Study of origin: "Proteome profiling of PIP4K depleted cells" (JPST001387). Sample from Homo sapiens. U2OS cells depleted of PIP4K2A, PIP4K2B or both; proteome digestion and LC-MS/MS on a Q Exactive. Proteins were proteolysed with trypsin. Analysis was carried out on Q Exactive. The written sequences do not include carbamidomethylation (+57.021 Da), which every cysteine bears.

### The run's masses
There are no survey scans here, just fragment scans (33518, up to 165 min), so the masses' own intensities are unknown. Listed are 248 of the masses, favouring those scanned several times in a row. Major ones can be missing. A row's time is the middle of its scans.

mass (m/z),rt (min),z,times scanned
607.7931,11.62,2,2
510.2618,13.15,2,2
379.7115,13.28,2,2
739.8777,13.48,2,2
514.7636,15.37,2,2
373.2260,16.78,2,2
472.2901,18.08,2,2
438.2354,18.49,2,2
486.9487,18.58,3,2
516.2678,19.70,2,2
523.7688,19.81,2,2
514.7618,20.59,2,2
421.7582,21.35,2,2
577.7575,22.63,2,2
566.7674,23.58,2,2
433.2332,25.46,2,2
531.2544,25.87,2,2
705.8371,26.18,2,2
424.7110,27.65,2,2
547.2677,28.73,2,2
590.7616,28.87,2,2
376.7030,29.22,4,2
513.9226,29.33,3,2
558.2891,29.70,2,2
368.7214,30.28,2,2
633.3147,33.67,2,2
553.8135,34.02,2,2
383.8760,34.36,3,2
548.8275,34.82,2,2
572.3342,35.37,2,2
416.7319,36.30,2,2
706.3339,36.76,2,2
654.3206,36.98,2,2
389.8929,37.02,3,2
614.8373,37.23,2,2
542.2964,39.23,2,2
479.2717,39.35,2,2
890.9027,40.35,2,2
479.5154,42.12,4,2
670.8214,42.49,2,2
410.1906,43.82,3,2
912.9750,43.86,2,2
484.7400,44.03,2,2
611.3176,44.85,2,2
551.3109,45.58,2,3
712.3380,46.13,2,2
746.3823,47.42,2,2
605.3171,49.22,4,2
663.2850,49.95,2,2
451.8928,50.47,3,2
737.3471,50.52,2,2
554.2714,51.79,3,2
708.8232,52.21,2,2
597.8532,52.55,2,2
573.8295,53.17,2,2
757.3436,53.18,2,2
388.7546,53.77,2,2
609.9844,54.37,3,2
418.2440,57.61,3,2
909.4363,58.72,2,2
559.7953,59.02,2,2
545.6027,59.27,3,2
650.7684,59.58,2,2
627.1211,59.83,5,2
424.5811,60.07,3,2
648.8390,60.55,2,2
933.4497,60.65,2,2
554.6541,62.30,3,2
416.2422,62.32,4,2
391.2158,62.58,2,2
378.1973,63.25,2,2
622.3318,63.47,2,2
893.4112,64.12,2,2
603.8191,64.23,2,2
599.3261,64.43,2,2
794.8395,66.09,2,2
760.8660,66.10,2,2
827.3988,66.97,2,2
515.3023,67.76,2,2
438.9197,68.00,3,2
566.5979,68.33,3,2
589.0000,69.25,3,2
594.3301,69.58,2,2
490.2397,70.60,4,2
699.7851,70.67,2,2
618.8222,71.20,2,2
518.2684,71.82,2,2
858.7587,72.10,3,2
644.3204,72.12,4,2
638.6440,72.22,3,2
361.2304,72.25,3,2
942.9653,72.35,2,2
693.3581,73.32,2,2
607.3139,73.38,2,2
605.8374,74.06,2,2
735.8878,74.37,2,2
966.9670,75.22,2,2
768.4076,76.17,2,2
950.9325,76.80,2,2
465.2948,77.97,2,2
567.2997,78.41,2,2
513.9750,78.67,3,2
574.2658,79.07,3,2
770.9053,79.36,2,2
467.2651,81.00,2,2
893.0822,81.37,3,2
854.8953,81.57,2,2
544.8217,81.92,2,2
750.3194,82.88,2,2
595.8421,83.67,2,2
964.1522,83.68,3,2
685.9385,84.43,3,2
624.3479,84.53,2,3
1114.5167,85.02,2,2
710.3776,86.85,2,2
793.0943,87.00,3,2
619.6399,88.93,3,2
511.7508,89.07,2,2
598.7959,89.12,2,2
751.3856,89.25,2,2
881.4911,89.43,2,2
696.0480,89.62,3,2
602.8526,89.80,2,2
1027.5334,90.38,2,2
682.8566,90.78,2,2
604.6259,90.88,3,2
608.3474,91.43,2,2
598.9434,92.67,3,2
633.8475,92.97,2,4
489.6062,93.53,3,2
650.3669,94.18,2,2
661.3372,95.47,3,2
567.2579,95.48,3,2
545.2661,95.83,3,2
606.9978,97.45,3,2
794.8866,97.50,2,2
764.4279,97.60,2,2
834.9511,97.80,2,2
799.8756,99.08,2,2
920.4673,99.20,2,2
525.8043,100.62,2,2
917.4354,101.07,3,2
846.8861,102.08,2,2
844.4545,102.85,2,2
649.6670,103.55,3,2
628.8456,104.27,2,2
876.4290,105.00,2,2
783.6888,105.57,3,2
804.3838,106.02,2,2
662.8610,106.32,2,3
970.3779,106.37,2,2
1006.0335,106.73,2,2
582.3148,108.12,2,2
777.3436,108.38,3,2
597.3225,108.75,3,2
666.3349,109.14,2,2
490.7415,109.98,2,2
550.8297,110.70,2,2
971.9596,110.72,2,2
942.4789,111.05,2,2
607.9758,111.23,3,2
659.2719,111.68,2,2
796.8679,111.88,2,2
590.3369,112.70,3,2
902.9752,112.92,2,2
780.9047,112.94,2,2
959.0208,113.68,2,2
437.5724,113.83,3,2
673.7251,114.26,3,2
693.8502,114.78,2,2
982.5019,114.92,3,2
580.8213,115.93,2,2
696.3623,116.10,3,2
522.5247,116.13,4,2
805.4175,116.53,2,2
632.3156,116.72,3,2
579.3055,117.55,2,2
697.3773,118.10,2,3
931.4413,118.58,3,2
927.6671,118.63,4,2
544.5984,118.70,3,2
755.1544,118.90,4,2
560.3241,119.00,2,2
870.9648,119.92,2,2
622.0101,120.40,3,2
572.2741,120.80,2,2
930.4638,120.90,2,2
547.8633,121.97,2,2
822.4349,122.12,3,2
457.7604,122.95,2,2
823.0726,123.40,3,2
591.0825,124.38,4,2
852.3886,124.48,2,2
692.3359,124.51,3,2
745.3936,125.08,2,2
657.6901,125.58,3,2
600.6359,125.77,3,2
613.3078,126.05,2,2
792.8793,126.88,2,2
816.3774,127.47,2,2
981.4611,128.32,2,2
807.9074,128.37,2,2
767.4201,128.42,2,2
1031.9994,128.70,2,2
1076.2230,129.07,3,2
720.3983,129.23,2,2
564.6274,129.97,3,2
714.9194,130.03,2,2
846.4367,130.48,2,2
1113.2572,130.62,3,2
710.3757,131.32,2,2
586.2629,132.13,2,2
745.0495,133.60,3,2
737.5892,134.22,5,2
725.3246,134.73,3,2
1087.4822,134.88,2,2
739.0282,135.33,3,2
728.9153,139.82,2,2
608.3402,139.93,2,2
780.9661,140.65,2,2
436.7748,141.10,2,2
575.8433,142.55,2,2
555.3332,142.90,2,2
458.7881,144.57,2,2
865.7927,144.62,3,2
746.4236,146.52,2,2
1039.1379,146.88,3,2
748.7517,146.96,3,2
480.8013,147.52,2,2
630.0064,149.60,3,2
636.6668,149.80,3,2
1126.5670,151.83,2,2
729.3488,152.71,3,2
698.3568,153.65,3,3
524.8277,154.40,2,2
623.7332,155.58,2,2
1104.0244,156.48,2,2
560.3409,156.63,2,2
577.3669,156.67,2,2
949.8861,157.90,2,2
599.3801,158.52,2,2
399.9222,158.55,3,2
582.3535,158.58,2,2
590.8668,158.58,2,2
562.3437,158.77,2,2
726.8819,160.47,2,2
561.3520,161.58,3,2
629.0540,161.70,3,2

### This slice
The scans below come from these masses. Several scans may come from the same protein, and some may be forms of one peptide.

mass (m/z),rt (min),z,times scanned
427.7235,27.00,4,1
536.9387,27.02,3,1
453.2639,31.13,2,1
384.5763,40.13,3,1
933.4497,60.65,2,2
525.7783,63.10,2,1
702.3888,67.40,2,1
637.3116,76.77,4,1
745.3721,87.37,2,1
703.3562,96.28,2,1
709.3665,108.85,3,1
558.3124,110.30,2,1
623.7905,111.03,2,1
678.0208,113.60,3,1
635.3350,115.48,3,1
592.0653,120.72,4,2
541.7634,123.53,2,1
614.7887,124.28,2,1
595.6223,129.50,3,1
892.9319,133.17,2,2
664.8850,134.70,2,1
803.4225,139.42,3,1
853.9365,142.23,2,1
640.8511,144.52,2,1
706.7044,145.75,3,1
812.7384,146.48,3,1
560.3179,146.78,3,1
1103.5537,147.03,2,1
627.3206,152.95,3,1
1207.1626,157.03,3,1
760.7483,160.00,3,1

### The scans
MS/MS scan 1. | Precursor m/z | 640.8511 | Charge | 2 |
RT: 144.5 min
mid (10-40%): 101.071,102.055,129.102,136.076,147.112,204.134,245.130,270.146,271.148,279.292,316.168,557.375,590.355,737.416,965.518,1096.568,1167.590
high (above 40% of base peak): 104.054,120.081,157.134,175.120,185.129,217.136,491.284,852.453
Annotation: 147.11 [y1+ +K] | 204.13 [y2+ +G] | 491.28 [y5+ +SSL] | 590.36 [y6+ +V] | 737.42 [y7+ +F] | 852.45 [y8+ +D] | 965.52 [y9+ +L] | 1096.57 [y10+ +M] | 1167.59 [y11+ +A] | 185.13 [b2+ +LA] | 316.17 [b3+ +M] | 129.10 [y1-H2O+] | 157.13 [a2+] | 217.14 [internal ML-CO] | 245.13 [internal ML] | 104.05 [immonium M] | 120.08 [immonium F]
Peptide: LAMLDFVSSLGK (confidence 0.99)
Protein: FIGNL1-interacting regulator of recombination and mitosis (FIRRM, Q9NSG2)

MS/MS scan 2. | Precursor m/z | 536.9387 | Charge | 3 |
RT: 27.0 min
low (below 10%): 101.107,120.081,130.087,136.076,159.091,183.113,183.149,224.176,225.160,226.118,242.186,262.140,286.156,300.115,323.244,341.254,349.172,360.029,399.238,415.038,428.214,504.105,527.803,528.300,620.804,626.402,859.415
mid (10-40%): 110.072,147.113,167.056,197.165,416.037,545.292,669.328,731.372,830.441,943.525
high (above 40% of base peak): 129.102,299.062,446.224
Annotation: 859.42 [y7+] | 620.80 [y10++ +PHF] | 669.33 [y11++ +P] | 183.11 [b2-H2O+] | 110.07 [immonium H] | 120.08 [immonium F]
Peptide: LSAPPHFHFGQTNR (confidence 0.60)
Protein: Elongation factor 1-gamma (EEF1G, P26641), if the peptide is right

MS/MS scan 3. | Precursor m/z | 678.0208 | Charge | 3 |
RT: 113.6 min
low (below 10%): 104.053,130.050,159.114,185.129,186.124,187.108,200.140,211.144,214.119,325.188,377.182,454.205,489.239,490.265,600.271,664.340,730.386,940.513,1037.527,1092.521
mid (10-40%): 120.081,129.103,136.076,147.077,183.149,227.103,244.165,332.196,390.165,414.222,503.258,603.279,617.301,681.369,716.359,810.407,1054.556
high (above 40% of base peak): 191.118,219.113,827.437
Annotation: 147.08 [y1+ +Q] | 503.26 [y5+] | 617.30 [y6+ +N] | 730.39 [y7+ +I] | 827.44 [y8+ +P] | 414.22 [y8++] | 940.51 [y9+ +L] | 1054.56 [y10+ +N] | 219.11 [b2+ +AF] | 332.20 [b3+ +L] | 490.27 [b5+ +AS] | 716.36 [b7+ +PE] | 1092.52 [b10+ +YVN] | 130.05 [y1-NH3+] | 600.27 [y6-NH3+] | 810.41 [y8-NH3+] | 1037.53 [y10-NH3+] | 191.12 [a2+] | 183.15 [internal LP-CO] | 185.13 [internal LA] | 186.12 [internal GK] | 211.14 [internal LP] | 214.12 [internal VN] | 227.10 [internal PE] | 325.19 [internal NLP] | 377.18 [internal YVN] | 390.17 [internal PEY] | 603.28 [internal PEYVN] | 120.08 [immonium F] | 136.08 [immonium Y]
Peptide: AFLASPEYVNLPINGNGKQ (confidence 0.99)
Protein: Glutathione S-transferase P (GSTP1, P09211)

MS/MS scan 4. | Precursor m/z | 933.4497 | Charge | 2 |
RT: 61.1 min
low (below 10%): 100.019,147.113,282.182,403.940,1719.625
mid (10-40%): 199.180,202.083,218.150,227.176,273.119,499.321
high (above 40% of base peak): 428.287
Annotation: 147.11 [y1+ +K] | 428.29 [y4+ +ALP] | 499.32 [y5+ +A] | 282.18 [internal ALP]
Peptide: GAPM[Oxidation]DPTESPAAPEAALPK (confidence 0.60)
Protein: Cyclic GMP-AMP synthase (CGAS, Q8N884), if the peptide is right

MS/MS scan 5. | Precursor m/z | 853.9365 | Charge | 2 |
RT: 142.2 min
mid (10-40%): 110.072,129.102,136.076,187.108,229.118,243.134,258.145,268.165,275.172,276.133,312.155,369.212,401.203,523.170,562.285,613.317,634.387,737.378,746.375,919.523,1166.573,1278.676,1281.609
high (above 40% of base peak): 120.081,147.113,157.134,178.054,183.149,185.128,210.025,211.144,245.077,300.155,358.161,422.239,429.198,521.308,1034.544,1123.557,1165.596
Annotation: 147.11 [y1+ +K] | 275.17 [y2+ +Q] | 422.24 [y3+ +F] | 521.31 [y4+ +V] | 634.39 [y5+ +I] | 919.52 [y8+ +GDI] | 1034.54 [y9+ +D] | 1165.60 [y10+ +M] | 1278.68 [y11+ +L] | 185.13 [b2+ +AL] | 300.16 [b3+ +D] | 429.20 [b4+ +E] | 129.10 [y1-H2O+] | 258.15 [y2-NH3+] | 157.13 [a2+] | 401.20 [a4+] | 229.12 [internal LD] | 243.13 [internal EL] | 245.08 [internal DE] | 276.13 [internal FQ] | 358.16 [internal LDE] | 120.08 [immonium F]
Peptide: ALDELMDGDIIVFQK (confidence 0.99)
Protein: Ubiquitin carboxyl-terminal hydrolase 7 (USP7, Q93009)

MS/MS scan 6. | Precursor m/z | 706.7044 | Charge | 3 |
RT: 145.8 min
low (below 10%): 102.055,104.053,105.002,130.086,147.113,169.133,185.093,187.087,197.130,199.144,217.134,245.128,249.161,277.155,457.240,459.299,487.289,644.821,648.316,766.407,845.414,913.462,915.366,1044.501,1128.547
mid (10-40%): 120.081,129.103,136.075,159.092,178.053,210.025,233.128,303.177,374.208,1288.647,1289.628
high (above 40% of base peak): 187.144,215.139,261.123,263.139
Annotation: 147.11 [y1+ +K] | 766.41 [y6+] | 913.46 [y7+ +F] | 457.24 [y7++] | 1044.50 [y8+ +M] | 1288.65 [y10+ +PF] | 644.82 [y10++] | 215.14 [b2+ +TL] | 129.10 [y1-H2O+] | 130.09 [y1-NH3+] | 197.13 [b2-H2O+] | 187.14 [a2+] | 217.13 [internal PF-CO] | 233.13 [internal PY-CO] | 245.13 [internal PF] | 249.16 [internal YI-CO] | 261.12 [internal PY] | 277.16 [internal YI] | 374.21 [internal PYI] | 487.29 [internal PYIL] | 102.06 [immonium E] | 104.05 [immonium M] | 120.08 [immonium F] | 136.08 [immonium Y]
Peptide: TLEPYILPFMFYNDVKK (confidence 0.90)
Protein: Structural maintenance of chromosomes flexible hinge domain-containing protein 1 (SMCHD1, A6NHR9)

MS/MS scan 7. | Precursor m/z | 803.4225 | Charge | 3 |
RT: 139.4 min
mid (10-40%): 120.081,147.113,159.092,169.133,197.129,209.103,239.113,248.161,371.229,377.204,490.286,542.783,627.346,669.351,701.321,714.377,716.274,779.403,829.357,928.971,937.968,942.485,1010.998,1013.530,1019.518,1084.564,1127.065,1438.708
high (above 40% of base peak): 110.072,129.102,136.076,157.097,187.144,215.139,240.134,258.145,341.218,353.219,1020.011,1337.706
Annotation: 147.11 [y1+ +K] | 248.16 [y2+ +T] | 377.20 [y3+ +E] | 490.29 [y4+ +I] | 627.35 [y5+ +H] | 714.38 [y6+ +S] | 942.49 [y8+ +DL] | 1013.53 [y9+ +A] | 1084.56 [y10+ +A] | 542.78 [y10++] | 1337.71 [y13+ +PGV] | 669.35 [y13++] | 1019.52 [y19++] | 157.10 [b1+ +[Carbamyl]-L] | 258.15 [b2+ +T] | 371.23 [b3+ +L] | 779.40 [y15-H2O++] | 928.97 [y18-H2O++] | 1011.00 [y19-NH3++] | 240.13 [b2-H2O+] | 353.22 [b3-H2O+] | 129.10 [a1+] | 187.14 [internal TL-CO] | 197.13 [internal TL-H2O] | 209.10 [internal AH] | 215.14 [internal TL] | 239.11 [internal HT] | 110.07 [immonium H] | 136.08 [immonium Y] | 1020.01 [y19++ iso1]
Peptide: [Carbamyl]-LTLYDIAHTPGVAADLSHIETK (confidence 0.90)
Protein: Malate dehydrogenase, mitochondrial (MDH2, P40926)

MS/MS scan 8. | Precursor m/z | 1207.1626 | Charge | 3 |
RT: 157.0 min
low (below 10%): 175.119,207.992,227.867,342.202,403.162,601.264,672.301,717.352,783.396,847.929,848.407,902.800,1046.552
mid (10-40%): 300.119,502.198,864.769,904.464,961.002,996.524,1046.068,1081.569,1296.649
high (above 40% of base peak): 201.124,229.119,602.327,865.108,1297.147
Annotation: -
Peptide: none found

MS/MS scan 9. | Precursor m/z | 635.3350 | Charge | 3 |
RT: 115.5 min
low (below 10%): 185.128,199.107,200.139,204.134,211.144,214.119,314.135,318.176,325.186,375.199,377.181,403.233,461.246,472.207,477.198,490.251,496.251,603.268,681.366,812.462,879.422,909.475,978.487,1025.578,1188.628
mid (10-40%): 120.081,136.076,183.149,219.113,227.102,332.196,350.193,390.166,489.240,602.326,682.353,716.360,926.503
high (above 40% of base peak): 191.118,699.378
Compared with scan 3, this peptide measures about 128.06 Da lighter. Shared peaks include that scan's b2+, b3+ and b7+. Moved by the same mass, divided by the ion's charge: scan 3's y5+ to 375.20 (y4+ here), y6+ to 489.24 (y5+ here), y7+ to 602.33 (y6+ here), y8+ to 699.38 (y7+ here), y8++ to 350.19 (y7++ here).
Annotation: 204.13 [y2+ +GK] | 318.18 [y3+ +N] | 375.20 [y4+ +G] | 489.24 [y5+ +N] | 602.33 [y6+ +I] | 699.38 [y7+ +P] | 350.19 [y7++] | 812.46 [y8+ +L] | 926.50 [y9+ +N] | 1025.58 [y10+ +V] | 1188.63 [y11+ +Y] | 219.11 [b2+ +AF] | 332.20 [b3+ +L] | 403.23 [b4+ +A] | 716.36 [b7+ +SPE] | 879.42 [b8+ +Y] | 978.49 [b9+ +V] | 682.35 [y7-NH3+] | 909.48 [y9-NH3+] | 191.12 [a2+] | 183.15 [internal LP-CO] | 185.13 [internal LA] | 199.11 [internal PE-CO] | 211.14 [internal LP] | 214.12 [internal VN] | 227.10 [internal PE] | 314.14 [internal SPE] | 325.19 [internal NLP] | 377.18 [internal YVN] | 390.17 [internal PEY] | 477.20 [internal SPEY] | 496.25 [internal PINGN] | 120.08 [immonium F] | 136.08 [immonium Y]
Peptide: AFLASPEYVNLPINGNGK (confidence 0.99)
Protein: Glutathione S-transferase P (GSTP1, P09211)

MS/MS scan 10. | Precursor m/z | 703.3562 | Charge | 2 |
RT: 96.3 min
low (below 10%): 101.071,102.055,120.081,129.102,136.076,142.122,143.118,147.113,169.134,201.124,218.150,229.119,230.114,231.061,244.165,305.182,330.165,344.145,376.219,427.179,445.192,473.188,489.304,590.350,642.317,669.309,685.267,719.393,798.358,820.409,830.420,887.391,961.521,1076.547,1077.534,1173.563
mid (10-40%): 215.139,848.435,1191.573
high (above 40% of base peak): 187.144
Annotation: 147.11 [y1+ +K] | 218.15 [y2+ +A] | 305.18 [y3+ +S] | 376.22 [y4+ +A] | 489.30 [y5+ +L] | 590.35 [y6+ +T] | 719.39 [y7+ +E] | 848.44 [y8+ +E] | 961.52 [y9+ +L] | 1076.55 [y10+ +D] | 1191.57 [y11+ +D] | 215.14 [b2+ +TI] | 330.17 [b3+ +D] | 445.19 [b4+ +D] | 129.10 [y1-H2O+] | 201.12 [y2-NH3+] | 830.42 [y8-H2O+] | 1173.56 [y11-H2O+] | 427.18 [b4-H2O+] | 669.31 [b6-H2O+] | 798.36 [b7-H2O+] | 187.14 [a2+] | 229.12 [internal ID] | 230.11 [internal ASA] | 231.06 [internal DD] | 344.15 [internal IDD] | 473.19 [internal DDLE] | 102.06 [immonium E]
Peptide: TIDDLEETLASAK (confidence 0.99)
Protein: Isoform 2 of Tropomyosin beta chain (TPM2, P07951-2) (or a close relative)

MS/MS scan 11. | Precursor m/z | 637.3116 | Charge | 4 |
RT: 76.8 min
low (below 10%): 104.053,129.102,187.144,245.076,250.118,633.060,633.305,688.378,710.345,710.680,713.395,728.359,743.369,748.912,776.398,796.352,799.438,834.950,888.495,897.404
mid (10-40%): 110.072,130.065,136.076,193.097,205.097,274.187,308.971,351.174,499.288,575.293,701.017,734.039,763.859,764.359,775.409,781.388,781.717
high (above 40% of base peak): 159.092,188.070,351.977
Annotation: 274.19 [y2+ +VR] | 575.29 [y4+ +WD] | 688.38 [y5+ +I] | 775.41 [y6+ +S] | 888.50 [y7+ +L] | 633.06 [parent-NH3++++] | 104.05 [immonium M] | 110.07 [immonium H] | 159.09 [immonium W] | 633.31 [parent-NH3++++ iso1]
Peptide: HPN[Deamidated]QQHVVATGGQDGMLSIWDVR (confidence 0.40); else HPNQQHVVATGGQDGMLSIWDVR via the M+1 peak (confidence 0.15); else HPNQQHVVATGGQ[Deamidated]DGMLSIWDVR (confidence 0.10); else HPNQ[Deamidated]QHVVATGGQDGMLSIWDVR (confidence 0.10)
Protein: Nucleoporin Nup43 (NUP43, Q8NFH3), if the peptide is right

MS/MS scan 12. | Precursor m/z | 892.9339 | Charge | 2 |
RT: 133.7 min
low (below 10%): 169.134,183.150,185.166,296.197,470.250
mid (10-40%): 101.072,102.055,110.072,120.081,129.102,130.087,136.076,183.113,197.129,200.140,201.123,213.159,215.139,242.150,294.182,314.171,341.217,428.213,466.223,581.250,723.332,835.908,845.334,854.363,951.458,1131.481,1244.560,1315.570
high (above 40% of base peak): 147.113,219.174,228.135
Annotation: 147.11 [y1+ +K] | 294.18 [y2+ +F] | 466.22 [y4+ +GD] | 581.25 [y5+ +D] | 723.33 [y7+ +AA] | 854.36 [y8+ +M] | 1131.48 [y10+ +NY] | 1244.56 [y11+ +I] | 228.14 [b2+ +LN] | 341.22 [b3+ +L] | 129.10 [y1-H2O+] | 130.09 [y1-NH3+] | 200.14 [a2+] | 314.17 [internal LEA] | 428.21 [internal NLEA] | 102.06 [immonium E] | 120.08 [immonium F] | 136.08 [immonium Y]
Peptide: LNLEAINYMAADGDFK (confidence 0.99)
Protein: Galectin-1 (LGALS1, P09382)

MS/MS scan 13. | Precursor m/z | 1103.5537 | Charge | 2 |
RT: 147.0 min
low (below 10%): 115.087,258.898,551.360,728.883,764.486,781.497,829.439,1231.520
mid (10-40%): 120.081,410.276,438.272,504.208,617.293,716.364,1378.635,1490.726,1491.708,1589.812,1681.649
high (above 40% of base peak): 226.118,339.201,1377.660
Annotation: 1377.66 [y11+] | 1490.73 [y12+ +L] | 1589.81 [y13+ +V] | 504.21 [b4+] | 617.29 [b5+ +L] | 716.36 [b6+ +V] | 829.44 [b7+ +L] | 339.20 [internal PQL] | 438.27 [internal PQLV] | 120.08 [immonium F]
Peptide: DYPQLVLPNFDMLYNHVK (confidence 0.60)
Protein: Exportin-5 (XPO5, Q9HAV4), if the peptide is right

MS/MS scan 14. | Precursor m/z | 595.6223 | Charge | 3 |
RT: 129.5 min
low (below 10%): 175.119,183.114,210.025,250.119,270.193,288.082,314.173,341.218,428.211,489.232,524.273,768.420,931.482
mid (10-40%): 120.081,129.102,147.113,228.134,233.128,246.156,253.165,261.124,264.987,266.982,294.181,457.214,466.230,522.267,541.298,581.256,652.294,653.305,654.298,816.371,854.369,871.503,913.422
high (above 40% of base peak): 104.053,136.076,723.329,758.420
The same neutral mass as scan 12, at another charge, but 4 min earlier. Recurring here: that scan's b2+, b3+, y1+, y2+, y4+, y5+, y7+ and y8+.
Annotation: 147.11 [y1+ +K] | 294.18 [y2+ +F] | 466.23 [y4+ +GD] | 581.26 [y5+ +D] | 652.29 [y6+ +A] | 723.33 [y7+ +A] | 854.37 [y8+ +M] | 228.13 [b2+ +LN] | 341.22 [b3+ +L] | 541.30 [b5+ +EA] | 768.42 [b7+ +IN] | 931.48 [b8+ +Y] | 129.10 [y1-H2O+] | 524.27 [b5-NH3+] | 288.08 [internal DGD] | 314.17 [internal LEA] | 428.21 [internal NLEA] | 104.05 [immonium M] | 120.08 [immonium F] | 136.08 [immonium Y]
Peptide: LNLEAINYMAADGDFK (confidence 0.99)
Protein: Galectin-1 (LGALS1, P09382)

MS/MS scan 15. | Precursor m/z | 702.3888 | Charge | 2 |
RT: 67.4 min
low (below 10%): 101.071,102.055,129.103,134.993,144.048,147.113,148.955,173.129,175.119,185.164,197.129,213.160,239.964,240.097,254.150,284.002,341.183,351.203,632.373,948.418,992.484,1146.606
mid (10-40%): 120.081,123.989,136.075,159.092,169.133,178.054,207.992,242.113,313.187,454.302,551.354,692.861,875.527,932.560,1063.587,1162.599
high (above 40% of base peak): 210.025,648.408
Annotation: 147.11 [y1+ +K] | 454.30 [y4+ +PPI] | 551.35 [y5+ +P] | 648.41 [y6+ +P] | 875.53 [y9+ +GGL] | 932.56 [y10+ +G] | 1063.59 [y11+ +M] | 242.11 [b3+ +SGP] | 341.18 [b4+ +V] | 129.10 [y1-H2O+] | 313.19 [a4+] | 254.15 [internal GPV]
Peptide: SGPVMGGGLPPPPIK (confidence 0.99)
Protein: YTH domain-containing family protein 1 (YTHDF1, Q9BYJ9)

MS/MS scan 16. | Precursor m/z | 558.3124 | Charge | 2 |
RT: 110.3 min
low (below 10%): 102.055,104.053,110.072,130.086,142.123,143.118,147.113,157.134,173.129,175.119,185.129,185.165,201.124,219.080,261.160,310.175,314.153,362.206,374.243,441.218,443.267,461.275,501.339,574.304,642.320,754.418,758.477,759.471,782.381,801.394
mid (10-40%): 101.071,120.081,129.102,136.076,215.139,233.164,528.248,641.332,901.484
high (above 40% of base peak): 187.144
Annotation: 147.11 [y1+ +K] | 310.18 [y2+ +Y] | 441.22 [y3+ +M] | 528.25 [y4+ +S] | 641.33 [y5+ +I] | 754.42 [y6+ +I] | 901.48 [y7+ +F] | 215.14 [b2+ +TI] | 362.21 [b3+ +F] | 129.10 [y1-H2O+] | 130.09 [y1-NH3+] | 187.14 [a2+] | 173.13 [internal IS-CO] | 201.12 [internal IS] | 219.08 [internal SM] | 233.16 [internal IF-CO] | 261.16 [internal IF] | 374.24 [internal IFI] | 461.28 [internal FIIS] | 104.05 [immonium M] | 120.08 [immonium F] | 136.08 [immonium Y]
Peptide: TIFIISMYK (confidence 0.99)
Protein: Interleukin-18 (IL18, Q14116)

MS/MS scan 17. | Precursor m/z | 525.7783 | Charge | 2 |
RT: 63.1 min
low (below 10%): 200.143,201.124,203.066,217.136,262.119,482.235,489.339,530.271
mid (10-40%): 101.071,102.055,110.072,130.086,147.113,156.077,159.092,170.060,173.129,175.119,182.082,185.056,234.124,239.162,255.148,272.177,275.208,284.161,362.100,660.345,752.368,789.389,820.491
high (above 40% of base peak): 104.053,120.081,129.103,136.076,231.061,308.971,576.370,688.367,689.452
Annotation: 147.11 [y1+ +K] | 275.21 [y2+ +K] | 489.34 [y4+ +TL] | 576.37 [y5+ +S] | 689.45 [y6+ +I] | 820.49 [y7+ +M] | 231.06 [b2+ +DD] | 362.10 [b3+ +M] | 129.10 [y1-H2O+] | 130.09 [y1-NH3+] | 203.07 [a2+] | 104.05 [immonium M]
Peptide: DDMISTLKK (confidence 0.99)
Protein: T-complex protein 1 subunit gamma (CCT3, P49368)

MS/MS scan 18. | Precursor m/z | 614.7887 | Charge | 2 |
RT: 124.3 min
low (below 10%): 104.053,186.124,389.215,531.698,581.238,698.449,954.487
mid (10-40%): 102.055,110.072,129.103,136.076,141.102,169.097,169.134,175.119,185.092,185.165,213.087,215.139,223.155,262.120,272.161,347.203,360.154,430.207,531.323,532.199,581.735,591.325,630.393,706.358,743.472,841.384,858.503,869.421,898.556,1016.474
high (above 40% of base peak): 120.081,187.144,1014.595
Annotation: 175.12 [y1+ +R] | 347.20 [y3+ +AT] | 591.33 [y5+ +ML] | 706.36 [y6+ +D] | 869.42 [y7+ +Y] | 1016.47 [y8+ +F] | 213.09 [b2+ +DP] | 360.15 [b3+ +F] | 185.09 [a2+] | 104.05 [immonium M] | 120.08 [immonium F] | 136.08 [immonium Y]
Peptide: DPFYDMLATR (confidence 0.99)
Protein: Cytohesin-3 (CYTH3, O43739)

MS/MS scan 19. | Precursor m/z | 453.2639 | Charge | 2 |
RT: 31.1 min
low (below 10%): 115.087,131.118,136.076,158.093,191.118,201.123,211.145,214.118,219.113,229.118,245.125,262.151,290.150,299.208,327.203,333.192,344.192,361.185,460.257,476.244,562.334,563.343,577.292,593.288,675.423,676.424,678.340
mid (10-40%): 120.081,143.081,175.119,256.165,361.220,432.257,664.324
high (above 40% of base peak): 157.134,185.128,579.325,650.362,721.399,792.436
Annotation: 175.12 [y1+ +R] | 262.15 [y2+ +S] | 361.22 [y3+ +V] | 432.26 [y4+ +A] | 579.33 [y5+ +F] | 650.36 [y6+ +A] | 721.40 [y7+ +A] | 792.44 [y8+ +A] | 185.13 [b2+ +LA] | 256.17 [b3+ +A] | 327.20 [b4+ +A] | 158.09 [y1-NH3+] | 245.13 [y2-NH3+] | 344.19 [y3-NH3+] | 157.13 [a2+] | 299.21 [a4+] | 115.09 [internal AA-CO] | 143.08 [internal AA] | 191.12 [internal AF-CO] | 214.12 [internal AAA] | 219.11 [internal AF] | 290.15 [internal AAF] | 361.19 [internal AAAF] | 120.08 [immonium F]
Peptide: LAAAFAVSR (confidence 0.99)
Protein: Trifunctional enzyme subunit beta, mitochondrial (HADHB, P55084)

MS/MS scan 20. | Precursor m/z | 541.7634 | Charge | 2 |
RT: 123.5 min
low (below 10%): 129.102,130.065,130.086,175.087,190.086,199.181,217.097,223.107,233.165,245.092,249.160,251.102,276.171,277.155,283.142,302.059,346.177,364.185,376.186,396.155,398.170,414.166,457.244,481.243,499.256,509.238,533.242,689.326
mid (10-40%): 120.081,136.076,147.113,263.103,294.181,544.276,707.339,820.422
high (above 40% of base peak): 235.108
Annotation: 147.11 [y1+ +K] | 294.18 [y2+ +F] | 457.24 [y3+ +Y] | 544.28 [y4+ +S] | 707.34 [y5+ +Y] | 820.42 [y6+ +L] | 263.10 [b2+ +DF] | 376.19 [b3+ +L] | 129.10 [y1-H2O+] | 130.09 [y1-NH3+] | 276.17 [y2-H2O+] | 277.16 [y2-NH3+] | 689.33 [y5-H2O+] | 245.09 [b2-H2O+] | 235.11 [a2+] | 223.11 [internal YS-CO] | 251.10 [internal YS] | 346.18 [internal LYS-H2O] | 364.19 [internal LYS] | 396.16 [internal YSY-H2O] | 398.17 [internal SYF] | 414.17 [internal YSY] | 120.08 [immonium F] | 136.08 [immonium Y]
Peptide: DFLYSYFK (confidence 0.99)
Protein: Leukotriene A-4 hydrolase (LTA4H, P09960)

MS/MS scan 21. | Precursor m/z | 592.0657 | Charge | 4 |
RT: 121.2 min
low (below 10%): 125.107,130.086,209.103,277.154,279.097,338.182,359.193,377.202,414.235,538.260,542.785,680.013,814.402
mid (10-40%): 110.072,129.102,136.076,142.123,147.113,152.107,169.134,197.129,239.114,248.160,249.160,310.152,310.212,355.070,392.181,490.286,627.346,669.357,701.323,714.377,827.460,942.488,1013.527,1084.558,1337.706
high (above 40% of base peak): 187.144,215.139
Against scan 7, this peptide measures about 43.01 Da lighter. Recurring here: that scan's y5+, y6+, y8+, y9+, y10+, y10++, y13+ and y13++. Shifted by that mass: that scan's b2+ to 215.14.
Annotation: 147.11 [y1+ +K] | 248.16 [y2+ +T] | 377.20 [y3+ +E] | 490.29 [y4+ +I] | 627.35 [y5+ +H] | 714.38 [y6+ +S] | 827.46 [y7+ +L] | 414.24 [y7++] | 942.49 [y8+ +D] | 1013.53 [y9+ +A] | 1084.56 [y10+ +A] | 542.79 [y10++] | 1337.71 [y13+ +PGV] | 669.36 [y13++] | 680.01 [y19+++] | 215.14 [b2+ +LT] | 129.10 [y1-H2O+] | 130.09 [y1-NH3+] | 359.19 [y3-H2O+] | 197.13 [b2-H2O+] | 310.21 [b3-H2O+] | 187.14 [a2+] | 209.10 [internal AH] | 239.11 [internal HT] | 249.16 [internal LY-CO] | 277.15 [internal LY] | 279.10 [internal YD] | 310.15 [internal AHT] | 338.18 [internal LSH] | 392.18 [internal LYD] | 110.07 [immonium H] | 136.08 [immonium Y]
Peptide: LTLYDIAHTPGVAADLSHIETK (confidence 0.99)
Protein: Malate dehydrogenase, mitochondrial (MDH2, P40926)

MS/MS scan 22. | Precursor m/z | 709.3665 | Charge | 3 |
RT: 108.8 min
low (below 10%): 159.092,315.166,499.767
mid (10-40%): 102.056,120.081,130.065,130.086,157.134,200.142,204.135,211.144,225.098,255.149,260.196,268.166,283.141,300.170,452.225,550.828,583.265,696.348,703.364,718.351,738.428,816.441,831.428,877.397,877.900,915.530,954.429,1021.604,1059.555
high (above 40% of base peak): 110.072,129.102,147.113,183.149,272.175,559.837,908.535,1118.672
Annotation: 147.11 [y1+ +K] | 260.20 [y2+ +L] | 816.44 [y7+] | 1059.56 [y9+ +DK] | 225.10 [b2+ +HS] | 452.23 [b4+ +NL] | 583.27 [b5+ +M] | 696.35 [b6+ +L] | 954.43 [b8+ +EE] | 877.40 [b15++] | 129.10 [y1-H2O+] | 130.09 [y1-NH3+] | 300.17 [y5-H2O++] | 703.36 [parent-H2O+++] | 315.17 [internal SNL] | 102.06 [immonium E] | 110.07 [immonium H] | 877.90 [b15++ iso1]
Peptide: HSNLMLEELDKAQEDILK (confidence 0.99)
Protein: Band 4.1-like protein 2 (EPB41L2, O43491)

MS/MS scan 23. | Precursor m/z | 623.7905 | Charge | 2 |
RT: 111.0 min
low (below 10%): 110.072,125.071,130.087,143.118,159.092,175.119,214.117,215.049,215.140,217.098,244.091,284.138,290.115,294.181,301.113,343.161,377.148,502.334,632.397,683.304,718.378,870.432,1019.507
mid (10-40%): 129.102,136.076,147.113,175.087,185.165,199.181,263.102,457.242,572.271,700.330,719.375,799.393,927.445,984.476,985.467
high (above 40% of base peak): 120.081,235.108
Annotation: 147.11 [y1+ +K] | 294.18 [y2+ +F] | 457.24 [y3+ +Y] | 572.27 [y4+ +D] | 700.33 [y5+ +Q] | 799.39 [y6+ +V] | 870.43 [y7+ +A] | 927.45 [y8+ +G] | 984.48 [y9+ +G] | 263.10 [b2+ +DF] | 377.15 [b4+ +GG] | 129.10 [y1-H2O+] | 130.09 [y1-NH3+] | 683.30 [y5-NH3+] | 235.11 [a2+] | 244.09 [internal QD] | 343.16 [internal VQD] | 120.08 [immonium F] | 136.08 [immonium Y]
Peptide: DFGGAVQDYFK (confidence 0.99)
Protein: tRNA (guanine(6)-N(2))-methyltransferase THUMP3 (THUMPD3, Q9BV44)

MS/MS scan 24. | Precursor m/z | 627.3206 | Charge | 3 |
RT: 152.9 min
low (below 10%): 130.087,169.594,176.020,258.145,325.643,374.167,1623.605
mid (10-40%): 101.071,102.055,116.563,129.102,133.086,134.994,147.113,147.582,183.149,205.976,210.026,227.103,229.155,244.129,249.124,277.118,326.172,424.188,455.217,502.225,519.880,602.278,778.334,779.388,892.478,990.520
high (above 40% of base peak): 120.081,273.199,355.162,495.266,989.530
Annotation: 147.11 [y1+ +K] | 779.39 [y6+] | 892.48 [y7+ +L] | 989.53 [y8+ +P] | 495.27 [y8++] | 277.12 [b2+ +FE] | 424.19 [b3+ +F] | 778.33 [b6+ +PEQ] | 129.10 [y1-H2O+] | 130.09 [y1-NH3+] | 258.15 [y2-NH3+] | 249.12 [a2+] | 227.10 [internal PE] | 326.17 [internal PLD] | 355.16 [internal PEQ] | 455.22 [internal PLDE] | 602.28 [internal PLDEF] | 101.07 [immonium Q] | 102.06 [immonium E] | 120.08 [immonium F]
Peptide: FEFPEQLPLDEFLQK (confidence 0.99)
Protein: Ubiquitin carboxyl-terminal hydrolase 7 (USP7, Q93009)

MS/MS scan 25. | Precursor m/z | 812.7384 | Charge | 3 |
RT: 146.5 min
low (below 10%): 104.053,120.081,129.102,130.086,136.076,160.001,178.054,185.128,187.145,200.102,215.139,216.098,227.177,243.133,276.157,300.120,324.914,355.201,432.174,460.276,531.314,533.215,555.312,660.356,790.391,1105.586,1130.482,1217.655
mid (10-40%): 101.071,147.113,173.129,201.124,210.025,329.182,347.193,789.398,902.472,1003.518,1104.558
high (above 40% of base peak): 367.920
Annotation: 147.11 [y1+ +K] | 276.16 [y2+ +E] | 347.19 [y3+ +A] | 460.28 [y4+ +L] | 531.31 [y5+ +A] | 660.36 [y6+ +E] | 789.40 [y7+ +E] | 902.47 [y8+ +L] | 1003.52 [y9+ +T] | 1217.66 [y11+ +LT] | 201.12 [b2+ +SL] | 329.18 [b3+ +Q] | 129.10 [y1-H2O+] | 130.09 [y1-NH3+] | 1130.48 [b11-H2O+] | 173.13 [a2+] | 185.13 [internal AL] | 187.15 [internal LT-CO] | 200.10 [internal QA] | 215.14 [internal LT] | 216.10 [internal TN] | 243.13 [internal LE] | 432.17 [internal DTTN] | 101.07 [immonium Q]
Peptide: SLQADTTNTDTALTTLEEALAEK (confidence 0.99)
Protein: ELKS/Rab6-interacting/CAST family member 1 (ERC1, Q8IUD2)

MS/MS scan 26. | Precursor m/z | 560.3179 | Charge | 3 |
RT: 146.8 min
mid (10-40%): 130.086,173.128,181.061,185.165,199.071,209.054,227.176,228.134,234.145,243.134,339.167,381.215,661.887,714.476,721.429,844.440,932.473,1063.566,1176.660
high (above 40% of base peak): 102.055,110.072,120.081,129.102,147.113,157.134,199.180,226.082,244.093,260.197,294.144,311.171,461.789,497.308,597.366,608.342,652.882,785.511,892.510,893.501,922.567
Annotation: 147.11 [y1+ +K] | 260.20 [y2+ +I] | 714.48 [y6+] | 785.51 [y7+ +A] | 922.57 [y8+ +H] | 461.79 [y8++] | 497.31 [y9++ +A] | 597.37 [y11++ +SL] | 661.89 [y12++ +E] | 244.09 [b2+ +EN] | 129.10 [y1-H2O+] | 130.09 [y1-NH3+] | 652.88 [y12-H2O++] | 226.08 [b2-H2O+] | 339.17 [b3-H2O+] | 102.06 [a1+] | 199.18 [internal II-CO] | 227.18 [internal II] | 228.13 [internal NI] | 243.13 [internal IE] | 110.07 [immonium H]
Peptide: ENIESLAHALVEIIK (confidence 0.99)
Protein: DNA repair protein RAD50 (RAD50, Q92878)

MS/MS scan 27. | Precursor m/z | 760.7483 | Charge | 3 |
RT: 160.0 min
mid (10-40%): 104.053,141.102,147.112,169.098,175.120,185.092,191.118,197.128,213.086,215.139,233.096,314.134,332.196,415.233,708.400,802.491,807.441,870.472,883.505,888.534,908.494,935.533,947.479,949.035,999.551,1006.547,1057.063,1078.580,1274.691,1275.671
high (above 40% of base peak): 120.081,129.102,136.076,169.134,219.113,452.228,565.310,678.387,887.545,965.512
Annotation: 175.12 [y1+ +R] | 452.23 [y3+ +NY] | 565.31 [y4+ +I] | 678.39 [y5+ +I] | 807.44 [y6+ +E] | 908.49 [y7+ +T] | 965.51 [y8+ +G] | 1078.58 [y9+ +L] | 1274.69 [y11+ +PV] | 219.11 [b2+ +AF] | 332.20 [b3+ +I] | 1006.55 [b9+] | 947.48 [y8-H2O+] | 415.23 [b4-H2O+] | 191.12 [a2+] | 169.13 [internal PV-CO] | 197.13 [internal PV] | 215.14 [internal IT] | 233.10 [internal MT] | 104.05 [immonium M] | 120.08 [immonium F] | 136.08 [immonium Y]
Peptide: AFITVLEMTPVLGTEIINYR (confidence 0.99)
Protein: Gephyrin (GPHN, Q9NQX3)

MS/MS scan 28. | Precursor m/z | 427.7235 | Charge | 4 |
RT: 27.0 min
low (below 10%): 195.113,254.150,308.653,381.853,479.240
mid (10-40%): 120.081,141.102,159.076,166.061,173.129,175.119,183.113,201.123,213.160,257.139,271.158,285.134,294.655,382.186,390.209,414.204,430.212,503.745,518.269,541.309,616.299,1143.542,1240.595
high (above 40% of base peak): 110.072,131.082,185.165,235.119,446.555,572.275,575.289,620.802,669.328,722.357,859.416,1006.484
Annotation: 175.12 [y1+ +R] | 390.21 [y3+ +TN] | 518.27 [y4+ +Q] | 575.29 [y5+ +G] | 722.36 [y6+ +F] | 859.42 [y7+ +H] | 430.21 [y7++] | 1006.48 [y8+ +F] | 503.75 [y8++] | 1143.54 [y9+ +H] | 572.28 [y9++] | 381.85 [y9+++] | 1240.60 [y10+ +P] | 620.80 [y10++] | 414.20 [y10+++] | 669.33 [y11++ +P] | 446.56 [y11+++] | 213.16 [b2+ +VL] | 185.17 [a2+] | 131.08 [internal SA-CO] | 159.08 [internal SA] | 173.13 [internal LS-CO] | 183.11 [internal LS-H2O] | 195.11 [internal PP] | 201.12 [internal LS] | 235.12 [internal PH] | 257.14 [internal HF-CO] | 285.13 [internal HF] | 382.19 [internal PHF] | 479.24 [internal PPHF] | 616.30 [internal PPHFH] | 110.07 [immonium H] | 120.08 [immonium F]
Peptide: VLSAPPHFHFGQTNR (confidence 0.99)
Protein: Elongation factor 1-gamma (EEF1G, P26641)

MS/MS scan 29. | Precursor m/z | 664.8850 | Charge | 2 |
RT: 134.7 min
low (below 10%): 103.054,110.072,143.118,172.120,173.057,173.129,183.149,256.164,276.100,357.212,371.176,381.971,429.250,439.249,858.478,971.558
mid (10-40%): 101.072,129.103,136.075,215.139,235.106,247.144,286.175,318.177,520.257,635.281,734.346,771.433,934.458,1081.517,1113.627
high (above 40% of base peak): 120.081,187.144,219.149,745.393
Annotation: -
Peptide: none found

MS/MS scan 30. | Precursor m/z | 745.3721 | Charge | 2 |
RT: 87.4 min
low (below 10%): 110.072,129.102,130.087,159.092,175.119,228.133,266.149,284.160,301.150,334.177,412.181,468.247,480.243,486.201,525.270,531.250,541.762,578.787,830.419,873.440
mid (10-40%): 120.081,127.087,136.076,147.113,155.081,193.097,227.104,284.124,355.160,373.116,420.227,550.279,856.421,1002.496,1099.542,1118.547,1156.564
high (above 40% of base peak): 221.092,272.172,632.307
Annotation: 147.11 [y1+ +K] | 420.23 [y3+ +CL] | 632.31 [y5+ +PD] | 873.44 [y7+ +QL] | 1002.50 [y8+ +E] | 1099.54 [y9+ +P] | 550.28 [y9++] | 1156.56 [y10+ +G] | 578.79 [y10++] | 221.09 [b2+ +GY] | 334.18 [b3+ +L] | 129.10 [y1-H2O+] | 130.09 [y1-NH3+] | 856.42 [y7-NH3+] | 541.76 [y9-NH3++] | 193.10 [a2+] | 127.09 [internal GP-CO] | 155.08 [internal GP] | 227.10 [internal PE] | 284.12 [internal GPE] | 355.16 [internal PEQ] | 373.12 [internal PDC] | 412.18 [internal GPEQ] | 468.25 [internal PEQL] | 486.20 [internal LPDC] | 136.08 [immonium Y]
Peptide: GYLGPEQLPDCLK (confidence 0.99)
Protein: Malate dehydrogenase, mitochondrial (MDH2, P40926)

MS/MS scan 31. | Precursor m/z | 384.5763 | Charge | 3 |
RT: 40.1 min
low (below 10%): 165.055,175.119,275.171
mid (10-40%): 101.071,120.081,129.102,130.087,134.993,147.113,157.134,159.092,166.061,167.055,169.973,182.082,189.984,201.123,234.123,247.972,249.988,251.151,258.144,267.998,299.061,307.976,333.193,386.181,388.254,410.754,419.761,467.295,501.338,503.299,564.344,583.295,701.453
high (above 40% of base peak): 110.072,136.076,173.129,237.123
Annotation: 147.11 [y1+ +K] | 275.17 [y2+ +Q] | 388.25 [y3+ +L] | 501.34 [y4+ +L] | 701.45 [y6+ +TV] | 419.76 [y7++ +H] | 201.12 [b2+ +SL] | 129.10 [y1-H2O+] | 130.09 [y1-NH3+] | 258.14 [y2-NH3+] | 410.75 [y7-H2O++] | 467.30 [y8-H2O++] | 173.13 [a2+] | 101.07 [immonium Q] | 110.07 [immonium H]
Peptide: SLIHTVLLQK (confidence 0.99)
Protein: F-box/LRR-repeat protein 18 (FBXL18, Q96ME1)

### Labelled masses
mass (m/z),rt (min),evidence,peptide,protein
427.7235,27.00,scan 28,VLSAPPHFHFGQTNR,EEF1G
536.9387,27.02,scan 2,LSAPPHFHFGQTNR (uncertain),"EEF1G, if the peptide is right"
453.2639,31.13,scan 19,LAAAFAVSR,HADHB
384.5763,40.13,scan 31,SLIHTVLLQK,FBXL18
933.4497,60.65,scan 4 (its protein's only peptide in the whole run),GAPM[Oxidation]DPTESPAAPEAALPK (uncertain),"CGAS, if the peptide is right (rests on one peptide)"
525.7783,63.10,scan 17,DDMISTLKK,CCT3
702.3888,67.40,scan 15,SGPVMGGGLPPPPIK,YTHDF1
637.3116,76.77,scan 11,HPN[Deamidated]QQHVVATGGQDGMLSIWDVR (only a guess),"NUP43, if the peptide is right"
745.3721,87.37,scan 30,GYLGPEQLPDCLK,MDH2
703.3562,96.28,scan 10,TIDDLEETLASAK,TPM2 (or a close relative)
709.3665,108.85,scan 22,HSNLMLEELDKAQEDILK,EPB41L2
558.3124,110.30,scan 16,TIFIISMYK,IL18
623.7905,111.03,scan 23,DFGGAVQDYFK,THUMPD3
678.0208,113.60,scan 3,AFLASPEYVNLPINGNGKQ,GSTP1
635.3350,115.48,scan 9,AFLASPEYVNLPINGNGK,GSTP1
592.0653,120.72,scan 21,LTLYDIAHTPGVAADLSHIETK,MDH2
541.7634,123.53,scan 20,DFLYSYFK,LTA4H
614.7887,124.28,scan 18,DPFYDMLATR,CYTH3
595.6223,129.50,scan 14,LNLEAINYMAADGDFK,LGALS1
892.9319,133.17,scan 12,LNLEAINYMAADGDFK,LGALS1
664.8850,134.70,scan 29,not assigned,-
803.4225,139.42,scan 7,[Carbamyl]-LTLYDIAHTPGVAADLSHIETK,MDH2
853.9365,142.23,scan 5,ALDELMDGDIIVFQK,USP7
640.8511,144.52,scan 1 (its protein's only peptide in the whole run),LAMLDFVSSLGK,FIRRM (rests on one peptide)
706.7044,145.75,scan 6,TLEPYILPFMFYNDVKK,SMCHD1
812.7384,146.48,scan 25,SLQADTTNTDTALTTLEEALAEK,ERC1
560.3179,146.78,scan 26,ENIESLAHALVEIIK,RAD50
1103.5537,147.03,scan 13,DYPQLVLPNFDMLYNHVK (uncertain),"XPO5, if the peptide is right"
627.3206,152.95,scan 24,FEFPEQLPLDEFLQK,USP7
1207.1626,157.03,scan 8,not assigned,-
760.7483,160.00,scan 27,AFITVLEMTPVLGTEIINYR,GPHN

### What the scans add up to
- Scans 3 and 9: 2 peptides of Glutathione S-transferase P (GSTP1, P09211). These scans cover residues 192-210 of its 210 residues.
- Scans 5 and 24: 2 peptides of Ubiquitin carboxyl-terminal hydrolase 7 (USP7, Q93009). These scans cover residues 425-439 and 756-770 of its 1102 residues.
- Scans 7, 21 and 30: 2 peptides of Malate dehydrogenase, mitochondrial (MDH2, P40926). These scans cover residues 53-74 and 79-91 of its 338 residues.